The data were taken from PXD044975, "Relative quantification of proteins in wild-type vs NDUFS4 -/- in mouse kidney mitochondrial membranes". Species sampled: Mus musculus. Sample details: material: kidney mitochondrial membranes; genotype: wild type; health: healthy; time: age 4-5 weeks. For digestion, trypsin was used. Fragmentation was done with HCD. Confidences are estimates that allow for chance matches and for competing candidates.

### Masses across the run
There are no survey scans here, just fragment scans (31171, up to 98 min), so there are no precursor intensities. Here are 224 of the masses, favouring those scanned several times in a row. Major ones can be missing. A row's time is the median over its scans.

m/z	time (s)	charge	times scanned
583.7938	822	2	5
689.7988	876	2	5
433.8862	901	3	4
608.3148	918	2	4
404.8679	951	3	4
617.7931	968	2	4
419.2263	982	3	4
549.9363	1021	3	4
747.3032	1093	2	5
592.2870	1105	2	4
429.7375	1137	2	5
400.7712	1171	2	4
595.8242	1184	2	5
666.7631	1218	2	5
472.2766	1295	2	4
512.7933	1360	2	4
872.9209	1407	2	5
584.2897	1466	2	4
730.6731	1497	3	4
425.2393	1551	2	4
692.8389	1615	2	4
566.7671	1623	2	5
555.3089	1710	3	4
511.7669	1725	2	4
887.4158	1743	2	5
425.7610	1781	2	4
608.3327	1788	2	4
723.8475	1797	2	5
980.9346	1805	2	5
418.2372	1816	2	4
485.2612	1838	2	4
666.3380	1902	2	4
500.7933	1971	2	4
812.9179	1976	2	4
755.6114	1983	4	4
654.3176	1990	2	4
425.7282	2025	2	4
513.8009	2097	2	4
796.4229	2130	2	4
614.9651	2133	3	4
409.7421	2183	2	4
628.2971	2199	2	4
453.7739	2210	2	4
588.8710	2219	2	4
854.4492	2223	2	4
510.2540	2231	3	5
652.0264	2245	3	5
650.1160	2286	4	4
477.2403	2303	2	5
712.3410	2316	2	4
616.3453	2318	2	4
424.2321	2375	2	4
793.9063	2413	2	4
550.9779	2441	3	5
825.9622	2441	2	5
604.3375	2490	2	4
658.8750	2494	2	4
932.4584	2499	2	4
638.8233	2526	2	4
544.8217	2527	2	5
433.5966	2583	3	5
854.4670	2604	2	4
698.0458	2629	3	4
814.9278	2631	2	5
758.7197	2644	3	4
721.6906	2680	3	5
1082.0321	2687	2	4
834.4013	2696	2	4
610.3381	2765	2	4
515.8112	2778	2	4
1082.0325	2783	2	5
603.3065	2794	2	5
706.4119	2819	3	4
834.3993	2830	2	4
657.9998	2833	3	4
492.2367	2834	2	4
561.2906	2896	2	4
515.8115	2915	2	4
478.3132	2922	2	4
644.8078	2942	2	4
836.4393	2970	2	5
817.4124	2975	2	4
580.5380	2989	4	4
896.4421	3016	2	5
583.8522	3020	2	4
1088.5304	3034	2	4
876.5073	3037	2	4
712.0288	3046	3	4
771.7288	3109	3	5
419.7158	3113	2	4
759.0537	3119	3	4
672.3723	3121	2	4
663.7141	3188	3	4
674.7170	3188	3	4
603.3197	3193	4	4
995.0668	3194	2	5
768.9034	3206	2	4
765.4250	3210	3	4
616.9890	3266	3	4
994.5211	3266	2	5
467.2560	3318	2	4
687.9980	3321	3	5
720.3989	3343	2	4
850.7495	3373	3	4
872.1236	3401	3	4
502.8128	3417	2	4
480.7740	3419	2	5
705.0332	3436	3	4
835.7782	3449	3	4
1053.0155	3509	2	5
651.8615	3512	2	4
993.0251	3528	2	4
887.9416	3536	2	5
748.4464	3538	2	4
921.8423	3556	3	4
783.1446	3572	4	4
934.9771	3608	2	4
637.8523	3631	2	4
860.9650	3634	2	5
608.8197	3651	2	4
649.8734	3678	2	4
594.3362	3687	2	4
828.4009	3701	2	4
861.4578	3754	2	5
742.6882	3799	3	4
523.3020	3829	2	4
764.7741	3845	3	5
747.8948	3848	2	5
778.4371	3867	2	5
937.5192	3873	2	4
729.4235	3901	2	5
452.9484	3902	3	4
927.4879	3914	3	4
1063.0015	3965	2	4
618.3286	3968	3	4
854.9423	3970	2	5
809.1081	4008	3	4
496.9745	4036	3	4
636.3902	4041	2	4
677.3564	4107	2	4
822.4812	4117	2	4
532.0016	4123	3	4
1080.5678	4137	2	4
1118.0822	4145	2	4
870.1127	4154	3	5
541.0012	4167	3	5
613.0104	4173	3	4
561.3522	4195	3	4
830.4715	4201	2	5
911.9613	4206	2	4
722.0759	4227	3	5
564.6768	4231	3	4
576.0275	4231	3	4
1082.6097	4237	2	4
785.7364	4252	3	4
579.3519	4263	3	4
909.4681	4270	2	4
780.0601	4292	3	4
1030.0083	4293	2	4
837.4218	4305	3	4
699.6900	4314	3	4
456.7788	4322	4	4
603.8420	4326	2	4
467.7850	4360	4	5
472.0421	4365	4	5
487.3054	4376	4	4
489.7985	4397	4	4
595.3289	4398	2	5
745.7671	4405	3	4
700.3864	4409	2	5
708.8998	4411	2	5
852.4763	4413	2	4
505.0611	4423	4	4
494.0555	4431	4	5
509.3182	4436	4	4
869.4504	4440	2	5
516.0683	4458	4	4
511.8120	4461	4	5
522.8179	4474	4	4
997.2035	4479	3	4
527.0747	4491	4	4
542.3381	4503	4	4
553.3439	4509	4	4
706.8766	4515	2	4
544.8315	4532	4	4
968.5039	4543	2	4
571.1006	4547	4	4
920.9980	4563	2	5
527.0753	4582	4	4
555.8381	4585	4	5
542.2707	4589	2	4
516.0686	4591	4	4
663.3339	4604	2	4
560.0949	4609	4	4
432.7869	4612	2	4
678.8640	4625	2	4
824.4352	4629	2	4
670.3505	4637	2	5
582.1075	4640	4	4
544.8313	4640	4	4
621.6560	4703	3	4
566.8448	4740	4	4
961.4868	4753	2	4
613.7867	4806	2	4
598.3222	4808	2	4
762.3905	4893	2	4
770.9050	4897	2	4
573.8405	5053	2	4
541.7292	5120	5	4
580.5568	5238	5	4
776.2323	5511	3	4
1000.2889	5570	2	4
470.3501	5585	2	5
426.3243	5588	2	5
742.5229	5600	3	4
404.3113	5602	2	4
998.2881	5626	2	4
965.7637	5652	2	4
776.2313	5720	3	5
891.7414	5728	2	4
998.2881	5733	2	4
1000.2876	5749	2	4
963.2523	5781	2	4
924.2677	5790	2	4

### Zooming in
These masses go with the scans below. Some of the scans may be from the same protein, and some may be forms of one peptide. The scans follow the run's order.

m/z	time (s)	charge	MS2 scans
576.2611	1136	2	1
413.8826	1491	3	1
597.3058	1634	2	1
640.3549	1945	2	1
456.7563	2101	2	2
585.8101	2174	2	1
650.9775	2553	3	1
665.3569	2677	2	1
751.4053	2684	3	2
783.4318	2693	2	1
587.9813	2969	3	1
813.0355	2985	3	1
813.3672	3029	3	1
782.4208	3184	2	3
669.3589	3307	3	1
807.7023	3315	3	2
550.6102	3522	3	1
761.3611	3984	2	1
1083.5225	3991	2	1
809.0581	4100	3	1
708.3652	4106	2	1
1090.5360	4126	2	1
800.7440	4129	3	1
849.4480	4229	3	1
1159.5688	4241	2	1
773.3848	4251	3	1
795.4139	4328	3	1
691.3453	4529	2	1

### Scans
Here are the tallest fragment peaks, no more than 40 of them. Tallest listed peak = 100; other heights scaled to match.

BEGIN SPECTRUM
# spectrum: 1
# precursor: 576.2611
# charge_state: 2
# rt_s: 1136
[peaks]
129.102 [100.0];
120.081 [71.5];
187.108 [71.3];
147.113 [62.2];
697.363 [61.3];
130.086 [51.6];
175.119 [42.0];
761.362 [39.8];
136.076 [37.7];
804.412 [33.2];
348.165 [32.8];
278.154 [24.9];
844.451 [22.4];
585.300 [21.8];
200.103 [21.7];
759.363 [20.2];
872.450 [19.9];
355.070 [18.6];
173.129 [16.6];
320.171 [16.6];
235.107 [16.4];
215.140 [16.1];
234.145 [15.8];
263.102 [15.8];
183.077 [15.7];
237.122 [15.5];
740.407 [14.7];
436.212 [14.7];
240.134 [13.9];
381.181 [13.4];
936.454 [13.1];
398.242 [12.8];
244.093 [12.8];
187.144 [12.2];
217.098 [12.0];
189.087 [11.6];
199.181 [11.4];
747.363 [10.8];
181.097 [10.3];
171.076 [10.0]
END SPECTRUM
Identified fragments: 120.08 Imm-F | 697.36 y6-CH4SO | 175.12 y1 | 761.36 y6 | 235.11 a2 | 263.10 b2 | 436.21 y7-H2O++ | 381.18 y6++
Top candidate: FDQPENM(+15.99)VR
ID confidence: 50%
Source protein: UDP-glucuronosyltransferase 3A2 (Ugt3a2, Q8JZZ0), if the peptide is right

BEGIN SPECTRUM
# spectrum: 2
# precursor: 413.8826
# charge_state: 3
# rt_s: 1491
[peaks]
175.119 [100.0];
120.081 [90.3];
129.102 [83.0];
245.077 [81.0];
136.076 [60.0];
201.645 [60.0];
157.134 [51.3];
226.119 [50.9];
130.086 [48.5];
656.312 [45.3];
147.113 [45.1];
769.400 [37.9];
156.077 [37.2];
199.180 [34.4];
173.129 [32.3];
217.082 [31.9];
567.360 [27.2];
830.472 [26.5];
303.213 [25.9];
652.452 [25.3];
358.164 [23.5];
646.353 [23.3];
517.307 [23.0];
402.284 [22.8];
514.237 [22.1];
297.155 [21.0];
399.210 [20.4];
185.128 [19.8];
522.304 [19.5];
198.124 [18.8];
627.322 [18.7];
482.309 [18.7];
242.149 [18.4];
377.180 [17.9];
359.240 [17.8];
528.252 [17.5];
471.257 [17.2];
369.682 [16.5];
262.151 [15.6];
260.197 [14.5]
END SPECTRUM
Identified fragments: 175.12 y1 | 514.24 y4 | 627.32 y5 | 377.18 y3 | 369.68 y6-NH3++
Top candidate: EEILQLHSDR
ID confidence: 70%
Source protein: Alpha-methylacyl-CoA racemase (Amacr, O09174), if the peptide is right

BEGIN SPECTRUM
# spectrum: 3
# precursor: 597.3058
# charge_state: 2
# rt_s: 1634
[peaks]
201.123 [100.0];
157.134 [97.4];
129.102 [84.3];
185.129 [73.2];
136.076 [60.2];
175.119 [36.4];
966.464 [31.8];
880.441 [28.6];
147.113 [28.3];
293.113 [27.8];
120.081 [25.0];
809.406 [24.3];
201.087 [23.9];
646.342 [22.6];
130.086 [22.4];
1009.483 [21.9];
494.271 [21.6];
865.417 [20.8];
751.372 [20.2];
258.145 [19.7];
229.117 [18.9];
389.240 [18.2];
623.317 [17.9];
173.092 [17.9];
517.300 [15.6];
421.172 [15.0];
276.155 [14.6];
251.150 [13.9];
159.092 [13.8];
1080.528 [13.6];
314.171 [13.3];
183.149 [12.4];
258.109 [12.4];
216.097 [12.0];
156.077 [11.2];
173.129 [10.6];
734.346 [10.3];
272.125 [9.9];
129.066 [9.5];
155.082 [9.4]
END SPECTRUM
Identified fragments: 157.13 a2 | 129.10 y1-H2O | 185.13 b2 | 136.08 Imm-Y | 880.44 y7 | 147.11 y1 | 293.11 int YE | 809.41 y6 | 201.09 int AE | 646.34 y5 | 130.09 y1-NH3 | 1009.48 y8 | 258.15 y2-H2O | 389.24 y3 | 173.09 int AE-CO | 517.30 y4 | 421.17 int YEQ | 276.16 y2 | 1080.53 y9 | 314.17 b3 | 258.11 int EQ | 272.13 int AEA
Top candidate: LAEAYEQIEK
ID confidence: 99%
Source protein: Phospholipid-transporting ATPase IH (Atp11a, P98197)

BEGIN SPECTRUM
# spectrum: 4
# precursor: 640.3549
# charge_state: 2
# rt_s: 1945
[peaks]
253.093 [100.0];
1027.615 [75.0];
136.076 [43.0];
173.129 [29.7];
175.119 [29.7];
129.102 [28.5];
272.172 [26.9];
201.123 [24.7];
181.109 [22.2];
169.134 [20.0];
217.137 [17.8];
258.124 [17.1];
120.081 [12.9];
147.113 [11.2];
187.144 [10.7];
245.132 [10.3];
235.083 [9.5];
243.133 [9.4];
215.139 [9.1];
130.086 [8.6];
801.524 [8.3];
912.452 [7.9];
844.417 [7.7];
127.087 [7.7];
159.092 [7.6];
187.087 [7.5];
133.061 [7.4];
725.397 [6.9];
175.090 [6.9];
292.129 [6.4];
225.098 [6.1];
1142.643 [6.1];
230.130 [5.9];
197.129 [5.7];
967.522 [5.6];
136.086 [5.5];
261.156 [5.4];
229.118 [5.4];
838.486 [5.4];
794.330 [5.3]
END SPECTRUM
Identified fragments: 253.09 b2 | 1027.62 y9 | 175.12 y1 | 235.08 b2-H2O | 801.52 y7 | 225.10 a2 | 1142.64 y10
Top candidate: HDPETSVLILR
ID confidence: 80%
Source protein: Neutral alpha-glucosidase AB (Ganab, Q8BHN3), if the peptide is right

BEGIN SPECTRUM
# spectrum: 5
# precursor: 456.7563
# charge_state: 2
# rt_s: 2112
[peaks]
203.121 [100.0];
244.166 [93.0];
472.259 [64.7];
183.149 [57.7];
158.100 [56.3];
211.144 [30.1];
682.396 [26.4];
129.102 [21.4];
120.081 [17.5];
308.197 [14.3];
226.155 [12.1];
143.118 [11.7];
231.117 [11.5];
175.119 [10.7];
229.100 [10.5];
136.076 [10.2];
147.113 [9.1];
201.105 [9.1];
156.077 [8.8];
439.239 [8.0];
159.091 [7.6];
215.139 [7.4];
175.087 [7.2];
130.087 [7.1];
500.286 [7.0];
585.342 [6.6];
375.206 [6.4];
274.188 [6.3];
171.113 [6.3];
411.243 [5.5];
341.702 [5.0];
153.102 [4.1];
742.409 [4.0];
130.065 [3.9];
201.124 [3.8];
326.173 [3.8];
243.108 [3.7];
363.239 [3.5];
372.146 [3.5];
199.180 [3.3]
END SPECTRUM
Identified fragments: 203.12 a2 | 244.17 y2 | 472.26 y4 | 183.15 int PL-CO | 211.14 int PL | 682.40 y6 | 129.10 y1-H2O | 308.20 int PLP | 226.16 y2-H2O | 231.12 b2 | 229.10 int PM | 147.11 y1 | 201.11 int PM-CO | 439.24 int PLPM | 130.09 y1-NH3 | 585.34 y5 | 375.21 y3 | 341.70 y6++
Top candidate: MVPLPMPK
ID confidence: 99%
Source protein: Carnitine O-acetyltransferase (Crat, P47934)

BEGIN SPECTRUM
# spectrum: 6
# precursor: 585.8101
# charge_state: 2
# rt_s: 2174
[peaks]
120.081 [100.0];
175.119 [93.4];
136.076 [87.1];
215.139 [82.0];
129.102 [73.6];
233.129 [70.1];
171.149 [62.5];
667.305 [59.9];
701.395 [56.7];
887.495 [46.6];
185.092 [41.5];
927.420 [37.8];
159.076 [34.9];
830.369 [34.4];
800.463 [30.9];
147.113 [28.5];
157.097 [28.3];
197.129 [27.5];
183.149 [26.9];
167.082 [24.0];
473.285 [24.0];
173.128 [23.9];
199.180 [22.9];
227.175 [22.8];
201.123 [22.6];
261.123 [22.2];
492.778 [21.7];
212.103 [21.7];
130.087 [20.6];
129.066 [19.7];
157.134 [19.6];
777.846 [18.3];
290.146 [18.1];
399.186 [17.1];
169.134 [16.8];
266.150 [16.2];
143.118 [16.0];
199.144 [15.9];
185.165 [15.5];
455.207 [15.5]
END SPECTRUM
Identified fragments: 175.12 y1 | 701.40 y6 | 887.50 y8 | 159.08 a2 | 800.46 y7 | 473.29 y4 | 492.78 y9++ | 399.19 int PSVD
Top candidate: DAPSVDIANIR
ID confidence: 99%
Source protein: Transketolase (Tkt, P40142)

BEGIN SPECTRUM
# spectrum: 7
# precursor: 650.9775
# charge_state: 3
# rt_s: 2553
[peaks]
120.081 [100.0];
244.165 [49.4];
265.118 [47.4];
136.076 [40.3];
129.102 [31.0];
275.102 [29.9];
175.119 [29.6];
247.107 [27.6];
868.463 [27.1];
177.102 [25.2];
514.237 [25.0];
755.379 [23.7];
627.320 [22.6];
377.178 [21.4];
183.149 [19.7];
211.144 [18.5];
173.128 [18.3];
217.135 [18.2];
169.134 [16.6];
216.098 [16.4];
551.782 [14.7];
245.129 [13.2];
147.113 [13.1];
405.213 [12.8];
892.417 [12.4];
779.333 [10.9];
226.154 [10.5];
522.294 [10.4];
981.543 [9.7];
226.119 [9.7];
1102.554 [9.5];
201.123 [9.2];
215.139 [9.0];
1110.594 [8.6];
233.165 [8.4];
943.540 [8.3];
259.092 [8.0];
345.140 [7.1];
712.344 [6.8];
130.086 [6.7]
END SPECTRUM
Identified fragments: 120.08 Imm-F | 265.12 a2 | 136.08 Imm-Y | 275.10 b2-H2O | 175.12 y1 | 868.46 y7 | 514.24 y4 | 755.38 y6 | 627.32 y5 | 377.18 y3 | 216.10 int SQ | 981.54 y8 | 1110.59 y9 | 259.09 int EE | 345.14 int SQE
Top candidate: EYGFSQEEILQLHSDR
ID confidence: 99%
Source protein: Alpha-methylacyl-CoA racemase (Amacr, O09174)

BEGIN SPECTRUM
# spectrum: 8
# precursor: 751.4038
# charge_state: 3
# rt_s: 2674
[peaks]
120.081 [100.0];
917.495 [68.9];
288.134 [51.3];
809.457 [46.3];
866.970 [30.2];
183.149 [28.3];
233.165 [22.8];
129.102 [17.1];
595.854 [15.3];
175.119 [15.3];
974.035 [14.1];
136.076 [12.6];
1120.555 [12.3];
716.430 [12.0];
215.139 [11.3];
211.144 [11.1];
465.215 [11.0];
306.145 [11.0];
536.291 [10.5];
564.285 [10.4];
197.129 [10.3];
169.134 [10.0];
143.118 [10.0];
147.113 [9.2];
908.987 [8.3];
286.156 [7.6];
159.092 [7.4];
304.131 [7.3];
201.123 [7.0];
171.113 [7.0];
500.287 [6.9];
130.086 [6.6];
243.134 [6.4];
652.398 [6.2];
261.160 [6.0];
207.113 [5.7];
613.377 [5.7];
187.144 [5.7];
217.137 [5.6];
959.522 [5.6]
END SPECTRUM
Identified fragments: 120.08 Imm-F | 917.50 y17++ | 288.13 b3-H2O | 809.46 y15++ | 866.97 y16++ | 183.15 int LP-CO | 233.17 int FI-CO | 595.85 y11++ | 175.12 y1 | 974.04 y18++ | 716.43 y13++ | 215.14 int IT | 211.14 int LP | 306.15 b3 | 197.13 int IT-H2O | 908.99 y17-NH3++ | 201.12 int LS | 652.40 y12++ | 261.16 int FI | 187.14 int IT-CO
Top candidate: ASFITDGEQLPSPRPAPLLSR
ID confidence: 90%
Source protein: Alpha-methylacyl-CoA racemase (Amacr, O09174)

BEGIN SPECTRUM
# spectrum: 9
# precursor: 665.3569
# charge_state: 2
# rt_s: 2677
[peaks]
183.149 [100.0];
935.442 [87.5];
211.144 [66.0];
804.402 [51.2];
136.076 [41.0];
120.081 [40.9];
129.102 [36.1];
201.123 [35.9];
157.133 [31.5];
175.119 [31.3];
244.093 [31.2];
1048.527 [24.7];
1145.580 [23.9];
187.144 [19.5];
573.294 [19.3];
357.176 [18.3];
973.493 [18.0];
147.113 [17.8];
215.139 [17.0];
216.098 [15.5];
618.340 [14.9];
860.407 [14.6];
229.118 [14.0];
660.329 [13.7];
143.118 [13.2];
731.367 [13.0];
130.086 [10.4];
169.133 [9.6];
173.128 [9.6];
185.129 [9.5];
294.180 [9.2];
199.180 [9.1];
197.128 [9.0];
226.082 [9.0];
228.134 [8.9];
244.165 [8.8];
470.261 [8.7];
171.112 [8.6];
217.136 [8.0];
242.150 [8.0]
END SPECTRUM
Identified fragments: 935.44 y8 | 804.40 y7 | 157.13 a2 | 175.12 y1 | 1048.53 y9 | 1145.58 y10 | 573.29 y10++ | 618.34 y5 | 185.13 b2
Top candidate: AIPLMGEQALMR
ID confidence: 99%
Source protein: Kynurenine 3-monooxygenase (Kmo, Q91WN4)

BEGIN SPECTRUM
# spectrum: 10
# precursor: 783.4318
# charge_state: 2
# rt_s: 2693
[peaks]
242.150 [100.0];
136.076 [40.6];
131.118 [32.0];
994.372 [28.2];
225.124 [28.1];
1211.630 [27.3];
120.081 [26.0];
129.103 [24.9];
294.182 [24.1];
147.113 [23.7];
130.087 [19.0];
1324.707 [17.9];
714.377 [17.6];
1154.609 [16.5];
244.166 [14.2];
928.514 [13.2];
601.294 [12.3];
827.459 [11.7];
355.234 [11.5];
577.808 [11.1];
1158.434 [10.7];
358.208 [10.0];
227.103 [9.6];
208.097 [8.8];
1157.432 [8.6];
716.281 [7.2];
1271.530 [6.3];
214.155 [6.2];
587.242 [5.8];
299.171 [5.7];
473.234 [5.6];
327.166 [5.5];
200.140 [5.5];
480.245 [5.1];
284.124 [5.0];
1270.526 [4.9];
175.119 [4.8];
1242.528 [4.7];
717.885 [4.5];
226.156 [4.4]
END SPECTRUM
Identified fragments: 242.15 b2 | 225.12 b2-NH3 | 1211.63 y11 | 129.10 y1-H2O | 147.11 y1 | 130.09 y1-NH3 | 1324.71 y12 | 714.38 y6 | 1154.61 y10 | 244.17 y2 | 928.51 y8 | 601.29 y5 | 827.46 y7 | 355.23 b3 | 577.81 y10++ | 358.21 y3 | 227.10 int PE | 214.16 a2 | 299.17 int QLG | 473.23 y4 | 284.12 int GPE | 717.89 y13-H2O++ | 226.16 y2-H2O
Top candidate: LQLGPETLLQDNPK
ID confidence: 99%
Source protein: Alpha-methylacyl-CoA racemase (Amacr, O09174)

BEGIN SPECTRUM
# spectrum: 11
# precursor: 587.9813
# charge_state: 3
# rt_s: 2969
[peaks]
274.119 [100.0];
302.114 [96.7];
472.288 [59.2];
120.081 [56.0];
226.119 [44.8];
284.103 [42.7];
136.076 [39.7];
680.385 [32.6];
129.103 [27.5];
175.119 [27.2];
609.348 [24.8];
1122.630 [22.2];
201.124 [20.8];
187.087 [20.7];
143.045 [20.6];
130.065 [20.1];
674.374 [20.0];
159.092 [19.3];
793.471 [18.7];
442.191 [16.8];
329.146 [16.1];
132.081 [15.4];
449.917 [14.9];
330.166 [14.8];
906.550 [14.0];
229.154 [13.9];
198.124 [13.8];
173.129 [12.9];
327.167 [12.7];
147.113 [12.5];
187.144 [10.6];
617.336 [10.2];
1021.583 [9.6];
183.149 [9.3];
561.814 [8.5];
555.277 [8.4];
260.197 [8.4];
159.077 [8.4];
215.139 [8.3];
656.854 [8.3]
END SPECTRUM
Identified fragments: 274.12 a2 | 302.11 b2 | 472.29 y4 | 226.12 int PQ | 284.10 b2-H2O | 680.39 y6 | 175.12 y1 | 609.35 y5 | 1122.63 y10 | 201.12 int SI | 674.37 y12++ | 159.09 Imm-W | 793.47 y7 | 442.19 int PQTD | 449.92 y12+++ | 330.17 int TDL | 906.55 y8 | 198.12 int PQ-CO | 173.13 int SI-CO | 327.17 int PQT | 617.34 y11-NH3++ | 1021.58 y9 | 561.81 y10++ | 555.28 int PQTDL
Top candidate: DWLPQTDLLAHPSIR
ID confidence: 99%
Source protein: UDP-glucuronosyltransferase 3A2 (Ugt3a2, Q8JZZ0)

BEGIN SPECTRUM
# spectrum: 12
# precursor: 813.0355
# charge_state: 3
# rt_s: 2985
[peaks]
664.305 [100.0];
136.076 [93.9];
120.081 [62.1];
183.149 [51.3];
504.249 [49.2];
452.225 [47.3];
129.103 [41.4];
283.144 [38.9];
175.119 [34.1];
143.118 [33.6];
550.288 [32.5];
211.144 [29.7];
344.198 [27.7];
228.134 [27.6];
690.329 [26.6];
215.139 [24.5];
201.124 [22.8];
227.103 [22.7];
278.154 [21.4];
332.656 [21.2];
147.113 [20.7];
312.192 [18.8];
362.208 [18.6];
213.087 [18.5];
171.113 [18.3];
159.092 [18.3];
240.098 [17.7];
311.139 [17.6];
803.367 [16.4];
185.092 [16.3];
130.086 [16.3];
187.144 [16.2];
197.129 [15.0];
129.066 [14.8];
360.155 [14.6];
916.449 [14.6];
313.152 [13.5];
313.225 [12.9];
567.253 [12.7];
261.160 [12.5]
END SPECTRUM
Identified fragments: 504.25 y4 | 129.10 y1-H2O | 143.12 a2 | 228.13 b3 | 690.33 y5 | 278.15 y2 | 147.11 y1 | 171.11 b2 | 159.09 Imm-W | 130.09 y1-NH3 | 313.15 int PSQ
Top candidate: GLGLESEELPSQM(+15.99)SSADWPEMK
ID confidence: 90%
Source protein: Alpha-methylacyl-CoA racemase (Amacr, O09174)

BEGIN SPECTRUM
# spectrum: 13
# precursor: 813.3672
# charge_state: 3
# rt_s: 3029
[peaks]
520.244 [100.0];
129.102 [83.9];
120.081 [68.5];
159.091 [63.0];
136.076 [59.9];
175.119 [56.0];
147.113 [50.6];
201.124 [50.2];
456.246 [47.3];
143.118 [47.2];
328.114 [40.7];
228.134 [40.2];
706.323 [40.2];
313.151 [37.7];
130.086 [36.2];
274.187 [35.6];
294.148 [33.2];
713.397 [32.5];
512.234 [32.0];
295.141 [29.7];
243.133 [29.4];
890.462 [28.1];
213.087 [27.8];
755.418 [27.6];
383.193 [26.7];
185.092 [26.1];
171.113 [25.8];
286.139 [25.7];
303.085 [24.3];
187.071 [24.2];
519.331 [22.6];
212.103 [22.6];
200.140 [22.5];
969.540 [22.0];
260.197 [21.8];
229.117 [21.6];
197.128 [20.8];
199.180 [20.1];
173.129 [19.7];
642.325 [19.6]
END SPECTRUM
Identified fragments: 520.24 y4 | 129.10 y1-H2O | 159.09 Imm-W | 147.11 y1 | 456.25 y4-CH4SO | 143.12 a2 | 228.13 b3 | 706.32 y5 | 313.15 int PSQ | 130.09 y1-NH3 | 294.15 y2 | 295.14 int PSQ-H2O | 171.11 b2 | 200.14 a3 | 642.33 y5-CH4SO
Top candidate: GLGLESEELPSQMSSADWPEM(+15.99)K as its M+1 isotope
ID confidence: 85%
Source protein: Alpha-methylacyl-CoA racemase (Amacr, O09174)

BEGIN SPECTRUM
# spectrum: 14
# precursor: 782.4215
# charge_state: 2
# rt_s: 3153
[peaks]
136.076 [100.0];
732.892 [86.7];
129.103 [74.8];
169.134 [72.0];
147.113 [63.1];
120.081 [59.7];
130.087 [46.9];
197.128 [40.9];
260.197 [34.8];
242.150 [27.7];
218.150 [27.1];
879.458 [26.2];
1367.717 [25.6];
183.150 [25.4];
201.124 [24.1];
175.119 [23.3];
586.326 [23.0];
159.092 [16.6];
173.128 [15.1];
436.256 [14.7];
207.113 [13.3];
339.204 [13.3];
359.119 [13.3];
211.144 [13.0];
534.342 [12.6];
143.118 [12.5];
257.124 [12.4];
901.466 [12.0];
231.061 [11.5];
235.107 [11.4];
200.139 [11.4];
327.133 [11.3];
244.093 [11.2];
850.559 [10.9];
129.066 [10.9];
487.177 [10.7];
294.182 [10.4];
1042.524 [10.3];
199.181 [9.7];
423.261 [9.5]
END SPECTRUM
Identified fragments: 136.08 Imm-Y | 732.89 y12++ | 129.10 y1-H2O | 169.13 a2 | 147.11 y1 | 130.09 y1-NH3 | 197.13 b2 | 260.20 y2 | 242.15 int LQ | 1367.72 y11 | 183.15 int PL-CO | 201.12 int SL | 586.33 y4 | 173.13 int SL-CO | 436.26 int PPLQ | 339.20 int PLQ | 211.14 int PL | 257.12 int QQ | 901.47 y7 | 327.13 int YY | 294.18 b3 | 423.26 y3
Top candidate: VPPLQQSLDYYLK
ID confidence: 99%
Source protein: Carnitine O-acetyltransferase (Crat, P47934)

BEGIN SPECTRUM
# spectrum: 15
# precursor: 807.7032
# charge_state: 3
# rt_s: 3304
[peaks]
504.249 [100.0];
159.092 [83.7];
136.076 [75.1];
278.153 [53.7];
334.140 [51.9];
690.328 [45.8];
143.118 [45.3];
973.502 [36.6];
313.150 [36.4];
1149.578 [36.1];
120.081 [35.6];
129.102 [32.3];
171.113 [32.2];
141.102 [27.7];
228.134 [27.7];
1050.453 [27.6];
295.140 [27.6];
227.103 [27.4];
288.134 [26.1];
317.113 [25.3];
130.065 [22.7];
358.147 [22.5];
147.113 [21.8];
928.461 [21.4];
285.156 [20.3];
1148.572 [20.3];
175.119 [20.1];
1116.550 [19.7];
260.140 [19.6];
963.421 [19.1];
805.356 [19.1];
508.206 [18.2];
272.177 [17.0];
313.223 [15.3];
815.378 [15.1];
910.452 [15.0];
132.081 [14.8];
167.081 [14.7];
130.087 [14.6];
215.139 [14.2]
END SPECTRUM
Compared with scan 12, the neutral mass is about 16.00 Da lighter. The peaks in common include scan 12's b2, b3, y1, y2, y4 and y5.
Identified fragments: 504.25 y4 | 159.09 Imm-W | 278.15 y2 | 690.33 y5 | 143.12 a2 | 313.15 int PSQ | 129.10 y1-H2O | 171.11 b2 | 228.13 b3 | 1050.45 y9 | 295.14 int PSQ-H2O | 227.10 int PE | 147.11 y1 | 928.46 b9 | 963.42 y8 | 805.36 y6 | 815.38 b8 | 910.45 b9-H2O | 130.09 y1-NH3
Top candidate: GLGLESEELPSQMSSADWPEMK
ID confidence: 99%
Source protein: Alpha-methylacyl-CoA racemase (Amacr, O09174)

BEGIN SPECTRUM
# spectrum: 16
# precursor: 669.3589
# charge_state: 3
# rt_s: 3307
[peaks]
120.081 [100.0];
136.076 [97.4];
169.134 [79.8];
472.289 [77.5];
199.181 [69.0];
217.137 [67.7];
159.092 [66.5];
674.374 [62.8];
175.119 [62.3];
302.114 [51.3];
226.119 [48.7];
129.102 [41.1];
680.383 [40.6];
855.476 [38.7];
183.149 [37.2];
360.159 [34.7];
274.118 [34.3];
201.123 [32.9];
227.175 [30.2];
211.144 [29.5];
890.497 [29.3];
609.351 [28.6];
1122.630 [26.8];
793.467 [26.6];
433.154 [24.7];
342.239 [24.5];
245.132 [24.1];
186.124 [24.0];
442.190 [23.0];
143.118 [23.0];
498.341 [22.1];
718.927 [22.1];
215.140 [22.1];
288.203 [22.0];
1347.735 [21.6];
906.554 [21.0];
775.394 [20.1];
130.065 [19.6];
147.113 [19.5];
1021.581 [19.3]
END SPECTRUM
Against scan 11, this peptide measures about 244.13 Da heavier. Recurring here: that scan's y4, y5, y6, y7, y8, y9, y10 and y12++.
Identified fragments: 472.29 y4 | 217.14 a2 | 159.09 Imm-W | 674.37 y12++ | 175.12 y1 | 680.38 y6 | 360.16 b3 | 609.35 y5 | 1122.63 y10 | 793.47 y7 | 433.15 int MDW | 245.13 b2 | 442.19 int PQTD | 288.20 y2 | 1347.74 y12 | 906.55 y8 | 1021.58 y9
Top candidate: IMDWLPQTDLLAHPSIR
ID confidence: 99%
Source protein: UDP-glucuronosyltransferase 3A2 (Ugt3a2, Q8JZZ0)

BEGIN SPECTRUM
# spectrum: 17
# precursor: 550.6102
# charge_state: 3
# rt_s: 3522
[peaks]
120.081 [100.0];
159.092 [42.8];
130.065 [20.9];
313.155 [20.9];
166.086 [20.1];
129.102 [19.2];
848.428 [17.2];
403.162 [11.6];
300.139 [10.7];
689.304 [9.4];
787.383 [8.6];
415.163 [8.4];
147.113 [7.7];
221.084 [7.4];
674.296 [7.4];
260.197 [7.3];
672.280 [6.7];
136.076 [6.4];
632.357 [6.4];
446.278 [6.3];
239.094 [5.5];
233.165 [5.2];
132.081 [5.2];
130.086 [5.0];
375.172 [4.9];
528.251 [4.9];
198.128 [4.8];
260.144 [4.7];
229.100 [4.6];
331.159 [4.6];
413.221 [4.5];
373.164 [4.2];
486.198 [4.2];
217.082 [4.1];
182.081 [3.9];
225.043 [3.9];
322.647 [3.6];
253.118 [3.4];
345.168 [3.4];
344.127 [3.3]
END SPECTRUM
Identified fragments: 159.09 Imm-W | 129.10 y1-H2O | 848.43 y6 | 403.16 int SEW | 689.30 b5 | 147.11 y1 | 260.20 y2 | 672.28 b5-NH3 | 632.36 y4 | 446.28 y3 | 130.09 y1-NH3 | 260.14 b2 | 486.20 b4-NH3
Top candidate: KMENWLSEWWLK
ID confidence: 99%
Source protein: Carnitine O-acetyltransferase (Crat, P47934)

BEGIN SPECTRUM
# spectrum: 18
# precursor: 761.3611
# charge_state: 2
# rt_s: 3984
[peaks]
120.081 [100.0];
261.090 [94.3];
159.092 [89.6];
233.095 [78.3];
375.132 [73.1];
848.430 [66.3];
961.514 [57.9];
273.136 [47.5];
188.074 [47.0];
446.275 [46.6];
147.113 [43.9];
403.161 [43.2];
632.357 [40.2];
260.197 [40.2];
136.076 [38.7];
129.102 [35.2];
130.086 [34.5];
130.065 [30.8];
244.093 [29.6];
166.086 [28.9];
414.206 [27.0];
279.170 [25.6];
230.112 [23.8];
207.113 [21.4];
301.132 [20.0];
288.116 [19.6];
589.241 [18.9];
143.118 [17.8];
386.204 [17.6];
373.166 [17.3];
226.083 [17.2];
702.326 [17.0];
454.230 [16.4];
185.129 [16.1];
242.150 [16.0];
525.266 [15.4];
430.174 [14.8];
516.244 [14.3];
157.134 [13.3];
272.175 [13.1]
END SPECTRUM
Compared with scan 17, this peptide measures about 128.10 Da lighter. The peaks in common include scan 17's y1, y2, y3, y4 and y6.
Identified fragments: 261.09 b2 | 159.09 Imm-W | 233.10 a2 | 375.13 b3 | 848.43 y6 | 961.51 y7 | 446.28 y3 | 147.11 y1 | 403.16 int SEW | 632.36 y4 | 260.20 y2 | 129.10 y1-H2O | 130.09 y1-NH3 | 244.09 int EN | 589.24 int SEWW | 373.17 int WW | 226.08 int EN-H2O | 430.17 int ENW | 516.24 int WLSE
Top candidate: MENWLSEWWLK
ID confidence: 99%
Source protein: Carnitine O-acetyltransferase (Crat, P47934)

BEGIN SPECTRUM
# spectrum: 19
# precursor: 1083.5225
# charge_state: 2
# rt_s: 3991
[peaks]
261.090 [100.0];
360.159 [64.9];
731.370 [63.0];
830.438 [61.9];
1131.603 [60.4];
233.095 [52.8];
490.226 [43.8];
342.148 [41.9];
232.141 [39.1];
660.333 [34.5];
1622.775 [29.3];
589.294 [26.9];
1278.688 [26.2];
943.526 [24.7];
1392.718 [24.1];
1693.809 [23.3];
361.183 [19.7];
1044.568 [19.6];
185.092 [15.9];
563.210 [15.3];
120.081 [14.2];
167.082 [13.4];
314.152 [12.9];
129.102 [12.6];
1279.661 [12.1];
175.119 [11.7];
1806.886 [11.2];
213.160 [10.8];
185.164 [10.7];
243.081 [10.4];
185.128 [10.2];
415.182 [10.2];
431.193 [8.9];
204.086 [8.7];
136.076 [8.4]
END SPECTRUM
Identified fragments: 261.09 b2 | 360.16 b3 | 731.37 y7 | 830.44 y8 | 1131.60 y11 | 233.10 a2 | 490.23 y4 | 342.15 b3-H2O | 232.14 y2 | 660.33 y6 | 1622.78 y15 | 589.29 y5 | 943.53 y9 | 1392.72 y13 | 1693.81 y16 | 361.18 y3 | 1044.57 y10 | 120.08 Imm-F | 175.12 y1 | 1806.89 y17 | 213.16 int VL | 185.16 int VL-CO | 243.08 b2-H2O | 185.13 int LA | 415.18 int LADD
Top candidate: EMVLADDNFSTIVAAVEEGR
ID confidence: 99%
Source protein: Sarcoplasmic/endoplasmic reticulum calcium ATPase 2 (Atp2a2, O55143) (or a close relative)

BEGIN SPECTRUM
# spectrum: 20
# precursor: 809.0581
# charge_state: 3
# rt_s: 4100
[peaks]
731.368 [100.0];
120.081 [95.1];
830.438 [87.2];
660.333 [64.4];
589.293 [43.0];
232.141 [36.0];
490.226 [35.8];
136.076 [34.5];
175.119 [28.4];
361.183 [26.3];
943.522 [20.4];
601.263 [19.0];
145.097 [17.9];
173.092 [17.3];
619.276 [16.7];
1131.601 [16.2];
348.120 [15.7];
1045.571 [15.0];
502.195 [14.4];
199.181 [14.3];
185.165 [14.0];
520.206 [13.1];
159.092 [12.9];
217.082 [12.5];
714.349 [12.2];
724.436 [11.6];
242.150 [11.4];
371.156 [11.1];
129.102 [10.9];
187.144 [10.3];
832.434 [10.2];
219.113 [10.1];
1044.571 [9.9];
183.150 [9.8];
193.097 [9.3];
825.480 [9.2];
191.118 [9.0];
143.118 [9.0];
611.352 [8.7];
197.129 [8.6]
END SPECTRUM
Compared with scan 19, this peptide measures about 259.12 Da heavier. The peaks in common include that scan's y4, y5, y6, y7, y8, y9, y10 and y11. Shifted by that mass: that scan's b2 to 520.21 (b5 here), b3 to 619.28 (b6 here).
Identified fragments: 731.37 y7 | 120.08 Imm-F | 830.44 y8 | 660.33 y6 | 589.29 y5 | 232.14 y2 | 490.23 y4 | 175.12 y1 | 361.18 y3 | 943.52 y9 | 601.26 b6-H2O | 145.10 a2 | 173.09 b2 | 619.28 b6 | 1131.60 y11 | 348.12 int SEM | 502.20 b5-H2O | 520.21 b5 | 217.08 int SE | 714.35 b7-H2O | 242.15 int VAA | 371.16 b4-H2O | 1044.57 y10
Top candidate: TASEMVLADDNFSTIVAAVEEGR
ID confidence: 99%
Source protein: Sarcoplasmic/endoplasmic reticulum calcium ATPase 2 (Atp2a2, O55143) (or a close relative)

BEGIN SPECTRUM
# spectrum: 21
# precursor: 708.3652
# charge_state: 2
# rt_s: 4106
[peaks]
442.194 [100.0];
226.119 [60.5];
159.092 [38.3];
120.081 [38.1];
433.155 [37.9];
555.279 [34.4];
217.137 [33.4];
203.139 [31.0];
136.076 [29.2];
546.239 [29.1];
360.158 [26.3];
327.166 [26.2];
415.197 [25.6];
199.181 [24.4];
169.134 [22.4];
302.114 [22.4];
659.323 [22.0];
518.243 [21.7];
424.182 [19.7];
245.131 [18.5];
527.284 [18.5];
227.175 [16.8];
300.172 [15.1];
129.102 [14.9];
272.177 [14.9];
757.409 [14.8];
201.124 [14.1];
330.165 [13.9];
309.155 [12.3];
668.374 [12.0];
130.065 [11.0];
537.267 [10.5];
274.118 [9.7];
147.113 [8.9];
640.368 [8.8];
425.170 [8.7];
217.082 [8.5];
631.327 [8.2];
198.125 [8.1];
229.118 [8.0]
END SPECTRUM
Against scan 16, the neutral mass is about 590.34 Da lighter. The peaks in common include scan 16's b2 and b3. Moved by the same mass: scan 16's y12 to 757.41 (y7 here).
Identified fragments: 442.19 int PQTD | 159.09 Imm-W | 433.16 int MDW | 555.28 int PQTDL | 217.14 a2 | 203.14 y2 | 546.24 b4 | 360.16 b3 | 327.17 int PQT | 415.20 int DWL | 659.32 b5 | 518.24 a4 | 245.13 b2 | 757.41 y7 | 330.17 int TDL | 309.16 int PQT-H2O | 631.33 a5
Top candidate: IMDWLPQTDLLA
ID confidence: 80%
Source protein: UDP-glucuronosyltransferase 3A2 (Ugt3a2, Q8JZZ0), if the peptide is right

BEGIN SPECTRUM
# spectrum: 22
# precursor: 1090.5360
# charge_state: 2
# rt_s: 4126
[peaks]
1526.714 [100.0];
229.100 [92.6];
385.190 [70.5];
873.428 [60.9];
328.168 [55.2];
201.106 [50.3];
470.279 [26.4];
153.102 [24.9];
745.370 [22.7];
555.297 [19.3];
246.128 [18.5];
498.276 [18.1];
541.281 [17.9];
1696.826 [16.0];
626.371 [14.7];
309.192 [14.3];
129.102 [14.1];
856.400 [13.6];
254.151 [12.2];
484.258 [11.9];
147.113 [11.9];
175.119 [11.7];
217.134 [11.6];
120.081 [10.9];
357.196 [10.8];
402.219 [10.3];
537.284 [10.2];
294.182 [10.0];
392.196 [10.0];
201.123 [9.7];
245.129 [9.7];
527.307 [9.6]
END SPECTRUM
Identified fragments: 1526.71 y12 | 229.10 int PM | 385.19 b4 | 873.43 y7 | 328.17 int VPM | 201.11 int PM-CO | 745.37 y6 | 498.28 int PMVGI | 541.28 b6 | 1696.83 y14 | 129.10 a2 | 856.40 y7-NH3 | 254.15 b3 | 484.26 b5 | 175.12 y1 | 217.13 int PF-CO | 120.08 Imm-F | 357.20 a4 | 392.20 int PFF | 245.13 int PF
Top candidate: GVPMVGIPFFFDQPENMVR
ID confidence: 90%
Source protein: UDP-glucuronosyltransferase 3A2 (Ugt3a2, Q8JZZ0)

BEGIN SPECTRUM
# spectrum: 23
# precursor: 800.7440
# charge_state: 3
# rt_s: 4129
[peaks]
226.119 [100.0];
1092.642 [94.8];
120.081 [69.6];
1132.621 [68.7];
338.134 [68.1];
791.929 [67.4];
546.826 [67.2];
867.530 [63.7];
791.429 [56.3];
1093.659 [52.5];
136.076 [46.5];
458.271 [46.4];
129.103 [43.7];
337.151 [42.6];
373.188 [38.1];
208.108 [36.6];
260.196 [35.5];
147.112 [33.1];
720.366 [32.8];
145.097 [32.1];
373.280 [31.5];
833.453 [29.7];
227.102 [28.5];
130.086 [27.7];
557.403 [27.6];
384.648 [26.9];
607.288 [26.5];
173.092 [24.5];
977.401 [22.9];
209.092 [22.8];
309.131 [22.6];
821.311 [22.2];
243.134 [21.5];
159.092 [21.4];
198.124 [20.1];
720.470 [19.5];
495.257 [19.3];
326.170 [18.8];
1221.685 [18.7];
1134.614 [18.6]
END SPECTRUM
Identified fragments: 226.12 int PQ | 1092.64 y9 | 120.08 Imm-F | 546.83 y9++ | 867.53 y7 | 136.08 Imm-Y | 129.10 y1-H2O | 373.19 int PQF | 260.20 y2 | 147.11 y1 | 720.37 int PQFYAL | 145.10 a2 | 373.28 y3 | 227.10 int EP | 130.09 y1-NH3 | 557.40 y5 | 607.29 int PQFYA | 173.09 b2 | 977.40 b10-H2O | 209.09 int EP-H2O | 821.31 b8-H2O | 243.13 int IE | 198.12 int PQ-CO | 720.47 y6 | 495.26 int FYAL | 1221.69 y10
Top candidate: TADGEFM(+15.99)AVGAIEPQFYALLLK
ID confidence: 90%
Source protein: Alpha-methylacyl-CoA racemase (Amacr, O09174)

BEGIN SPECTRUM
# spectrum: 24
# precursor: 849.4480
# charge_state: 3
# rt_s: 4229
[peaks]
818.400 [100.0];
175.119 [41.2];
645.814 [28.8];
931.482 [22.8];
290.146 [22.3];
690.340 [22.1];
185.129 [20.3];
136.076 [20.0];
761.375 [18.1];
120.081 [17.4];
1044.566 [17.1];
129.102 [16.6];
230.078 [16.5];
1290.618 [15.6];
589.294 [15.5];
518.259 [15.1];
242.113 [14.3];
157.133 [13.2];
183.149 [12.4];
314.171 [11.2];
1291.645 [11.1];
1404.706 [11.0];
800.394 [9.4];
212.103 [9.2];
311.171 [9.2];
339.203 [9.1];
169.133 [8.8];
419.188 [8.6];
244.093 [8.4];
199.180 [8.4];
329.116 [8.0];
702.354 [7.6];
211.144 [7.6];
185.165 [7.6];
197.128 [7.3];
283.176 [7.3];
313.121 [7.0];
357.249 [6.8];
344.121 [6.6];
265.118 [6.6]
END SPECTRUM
Identified fragments: 818.40 y8 | 175.12 y1 | 645.81 b11++ | 931.48 y9 | 290.15 y2 | 690.34 y6 | 185.13 b2 | 136.08 Imm-Y | 761.38 y7 | 1044.57 y10 | 1290.62 b11 | 589.29 y5 | 518.26 y4 | 157.13 a2 | 314.17 b3 | 800.39 y8-H2O | 419.19 y3 | 702.35 b12++
Top candidate: LAEAYEQIEKDLVLLGATAVEDR
ID confidence: 99%
Source protein: Phospholipid-transporting ATPase IH (Atp11a, P98197)

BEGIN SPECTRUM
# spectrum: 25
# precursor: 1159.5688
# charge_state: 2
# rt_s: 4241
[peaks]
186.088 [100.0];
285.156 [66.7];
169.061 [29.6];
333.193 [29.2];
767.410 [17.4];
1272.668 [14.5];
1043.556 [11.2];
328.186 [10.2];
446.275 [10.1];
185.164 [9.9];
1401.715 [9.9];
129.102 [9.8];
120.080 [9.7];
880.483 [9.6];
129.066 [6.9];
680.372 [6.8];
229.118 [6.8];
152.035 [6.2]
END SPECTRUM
Identified fragments: 186.09 b2 | 285.16 b3 | 169.06 b2-NH3 | 333.19 y2 | 767.41 y6 | 1272.67 y11 | 1043.56 y8 | 328.19 int VID | 446.28 y3 | 1401.72 y12 | 129.10 y1-H2O | 120.08 Imm-F | 880.48 y7 | 680.37 y5 | 229.12 int ID
Top candidate: GQVIDSSMVEGTAYLSSFLWK
ID confidence: 99%
Source protein: Alpha-methylacyl-CoA racemase (Amacr, O09174)

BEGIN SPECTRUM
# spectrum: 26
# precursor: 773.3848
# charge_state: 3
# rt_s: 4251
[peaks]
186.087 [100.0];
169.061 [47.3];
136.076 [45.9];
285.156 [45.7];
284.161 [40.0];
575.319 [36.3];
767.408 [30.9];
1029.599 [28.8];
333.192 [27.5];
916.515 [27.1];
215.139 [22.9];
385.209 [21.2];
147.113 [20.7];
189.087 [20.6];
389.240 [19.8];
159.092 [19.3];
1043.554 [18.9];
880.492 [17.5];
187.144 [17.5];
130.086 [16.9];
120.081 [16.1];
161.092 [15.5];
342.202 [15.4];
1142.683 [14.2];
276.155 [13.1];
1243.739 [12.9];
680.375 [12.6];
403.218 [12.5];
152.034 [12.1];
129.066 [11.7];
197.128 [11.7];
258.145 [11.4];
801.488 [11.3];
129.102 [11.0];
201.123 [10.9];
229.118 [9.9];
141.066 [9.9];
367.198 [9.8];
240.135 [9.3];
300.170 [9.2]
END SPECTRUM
Same neutral mass as scan 25, at another charge and at about the same time. Shared peaks include that scan's b2, b3, y2, y5, y6, y7 and y8.
Identified fragments: 186.09 b2 | 169.06 b2-NH3 | 136.08 Imm-Y | 285.16 b3 | 767.41 y6 | 333.19 y2 | 147.11 y1 | 159.09 Imm-W | 1043.55 y8 | 880.49 y7 | 130.09 y1-NH3 | 120.08 Imm-F | 680.38 y5 | 129.10 y1-H2O | 201.12 int LS | 229.12 int ID | 300.17 int LW
Top candidate: GQVIDSSMVEGTAYLSSFLWK
ID confidence: 90%
Source protein: Alpha-methylacyl-CoA racemase (Amacr, O09174)
Looks chimeric with: TSLTLLDLIWLEK (2+), giving 189.09 b2 | 276.16 y2 | 389.24 y3 | 403.22 b4 | 575.32 y4 | 801.49 y6 | 916.52 y7 | 1029.60 y8 | 1142.68 y9

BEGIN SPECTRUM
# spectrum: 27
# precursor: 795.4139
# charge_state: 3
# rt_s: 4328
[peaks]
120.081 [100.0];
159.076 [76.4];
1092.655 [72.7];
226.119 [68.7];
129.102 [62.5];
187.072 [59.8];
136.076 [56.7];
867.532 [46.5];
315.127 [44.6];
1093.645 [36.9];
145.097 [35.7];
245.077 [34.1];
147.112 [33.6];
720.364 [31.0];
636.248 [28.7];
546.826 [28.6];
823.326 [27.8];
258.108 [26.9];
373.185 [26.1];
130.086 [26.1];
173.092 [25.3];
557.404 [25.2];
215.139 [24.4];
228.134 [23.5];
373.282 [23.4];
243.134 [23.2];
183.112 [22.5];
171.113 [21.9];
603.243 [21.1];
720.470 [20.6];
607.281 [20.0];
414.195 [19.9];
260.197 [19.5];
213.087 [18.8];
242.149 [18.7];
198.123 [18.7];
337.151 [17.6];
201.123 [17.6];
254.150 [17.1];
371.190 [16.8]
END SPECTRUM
Relative to scan 23, this peptide measures about 15.99 Da lighter. Recurring here: scan 23's y1, y2, y3, y5, y6, y7, y9 and y9++.
Identified fragments: 120.08 Imm-F | 159.08 int AD-CO | 1092.66 y9 | 226.12 int PQ | 129.10 y1-H2O | 187.07 int AD | 136.08 Imm-Y | 867.53 y7 | 145.10 a2 | 147.11 y1 | 546.83 y9++ | 823.33 b8 | 373.19 int PQF | 130.09 y1-NH3 | 173.09 b2 | 557.40 y5 | 215.14 int IE-CO | 228.13 int AVG | 373.28 y3 | 243.13 int IE | 171.11 int AV | 603.24 b6-H2O | 720.47 y6 | 260.20 y2 | 242.15 int GAI | 198.12 int PQ-CO | 371.19 int GAIE
Top candidate: TADGEFMAVGAIEPQFYALLLK
ID confidence: 90%
Source protein: Alpha-methylacyl-CoA racemase (Amacr, O09174)

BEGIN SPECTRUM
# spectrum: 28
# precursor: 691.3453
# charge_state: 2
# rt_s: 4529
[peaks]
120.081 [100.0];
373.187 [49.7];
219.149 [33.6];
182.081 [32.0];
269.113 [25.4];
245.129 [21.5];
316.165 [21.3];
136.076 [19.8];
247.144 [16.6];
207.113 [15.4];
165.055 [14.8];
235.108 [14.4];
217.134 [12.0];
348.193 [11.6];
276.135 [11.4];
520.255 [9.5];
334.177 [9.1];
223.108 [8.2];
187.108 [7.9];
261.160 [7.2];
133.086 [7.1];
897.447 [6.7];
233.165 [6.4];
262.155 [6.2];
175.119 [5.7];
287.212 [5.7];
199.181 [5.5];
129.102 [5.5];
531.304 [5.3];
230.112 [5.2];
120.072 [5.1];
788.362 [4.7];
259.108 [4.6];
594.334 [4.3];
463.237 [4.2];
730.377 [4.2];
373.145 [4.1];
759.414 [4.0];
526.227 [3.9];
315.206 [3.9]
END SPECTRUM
Identified fragments: 120.08 Imm-F | 373.19 int PFQ | 219.15 a2 | 182.08 y1 | 269.11 y2 | 245.13 int PF | 316.17 b3-H2O | 136.08 Imm-Y | 247.14 b2 | 207.11 int SF-CO | 235.11 int SF | 217.13 int PF-CO | 348.19 int SFL | 276.14 int FQ | 520.26 int PFQF | 334.18 b3 | 187.11 int VS | 261.16 int FL | 233.17 int FL-CO | 788.36 y6 | 594.33 b5 | 463.24 b4-H2O | 526.23 y4-H2O
Top candidate: FVSFLPFQFSY
ID confidence: 99%
Source protein: UDP-glucuronosyltransferase 3A2 (Ugt3a2, Q8JZZ0) (or a close relative)

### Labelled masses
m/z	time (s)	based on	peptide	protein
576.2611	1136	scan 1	FDQPENM(+15.99)VR (only a guess)	Ugt3a2, if the peptide is right
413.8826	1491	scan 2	EEILQLHSDR (uncertain)	Amacr, if the peptide is right
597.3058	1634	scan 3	LAEAYEQIEK	Atp11a
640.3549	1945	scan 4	HDPETSVLILR (uncertain)	Ganab, if the peptide is right
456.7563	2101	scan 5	MVPLPMPK	Crat
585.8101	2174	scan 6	DAPSVDIANIR	Tkt
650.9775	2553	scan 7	EYGFSQEEILQLHSDR	Amacr
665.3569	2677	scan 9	AIPLMGEQALMR	Kmo
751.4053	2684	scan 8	ASFITDGEQLPSPRPAPLLSR	Amacr
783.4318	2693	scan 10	LQLGPETLLQDNPK	Amacr
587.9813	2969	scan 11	DWLPQTDLLAHPSIR	Ugt3a2
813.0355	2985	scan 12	GLGLESEELPSQM(+15.99)SSADWPEMK	Amacr
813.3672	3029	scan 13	GLGLESEELPSQMSSADWPEM(+15.99)K as its M+1 isotope	Amacr
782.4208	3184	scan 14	VPPLQQSLDYYLK	Crat
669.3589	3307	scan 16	IMDWLPQTDLLAHPSIR	Ugt3a2
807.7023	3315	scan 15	GLGLESEELPSQMSSADWPEMK	Amacr
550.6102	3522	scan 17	KMENWLSEWWLK	Crat
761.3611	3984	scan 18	MENWLSEWWLK	Crat
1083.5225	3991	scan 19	EMVLADDNFSTIVAAVEEGR	Atp2a2 (or a close relative)
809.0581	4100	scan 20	TASEMVLADDNFSTIVAAVEEGR	Atp2a2 (or a close relative)
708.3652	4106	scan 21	IMDWLPQTDLLA (uncertain)	Ugt3a2, if the peptide is right
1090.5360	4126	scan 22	GVPMVGIPFFFDQPENMVR	Ugt3a2
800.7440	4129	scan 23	TADGEFM(+15.99)AVGAIEPQFYALLLK	Amacr
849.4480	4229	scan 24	LAEAYEQIEKDLVLLGATAVEDR	Atp11a
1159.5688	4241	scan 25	GQVIDSSMVEGTAYLSSFLWK	Amacr
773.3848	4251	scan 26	GQVIDSSMVEGTAYLSSFLWK	Amacr
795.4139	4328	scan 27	TADGEFMAVGAIEPQFYALLLK	Amacr
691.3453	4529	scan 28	FVSFLPFQFSY	Ugt3a2 (or a close relative)

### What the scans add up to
- Scans 3 and 24: 2 peptides of Phospholipid-transporting ATPase IH (Atp11a, P98197). These scans cover residues 644-666 of its 1187 residues.
- Scans 5, 14, 17 and 18: 4 peptides of Carnitine O-acetyltransferase (Crat, P47934). These scans cover residues 40-52, 93-104 and 372-379 of its 626 residues.
- Scans 7, 8, 10, 12, 13, 15, 23, 25, 26 and 27: 6 peptides of Alpha-methylacyl-CoA racemase (Amacr, O09174). These scans cover residues 87-100, 176-196, 224-267, 312-332 and 355-370 of its 381 residues. Scan 2 may belong here too.
- Scans 11, 16, 22 and 28: 4 peptides of UDP-glucuronosyltransferase 3A2 (Ugt3a2, Q8JZZ0). These scans cover residues 161-171, 348-364 and 382-400 of its 523 residues. 1 of the peptides could also come from a close relative. Scans 1 and 21 may belong here too.
- Scans 19 and 20: 2 peptides of Sarcoplasmic/endoplasmic reticulum calcium ATPase 2 (Atp2a2, O55143). These scans cover residues 728-750 of its 1044 residues. Each could also come from a close relative.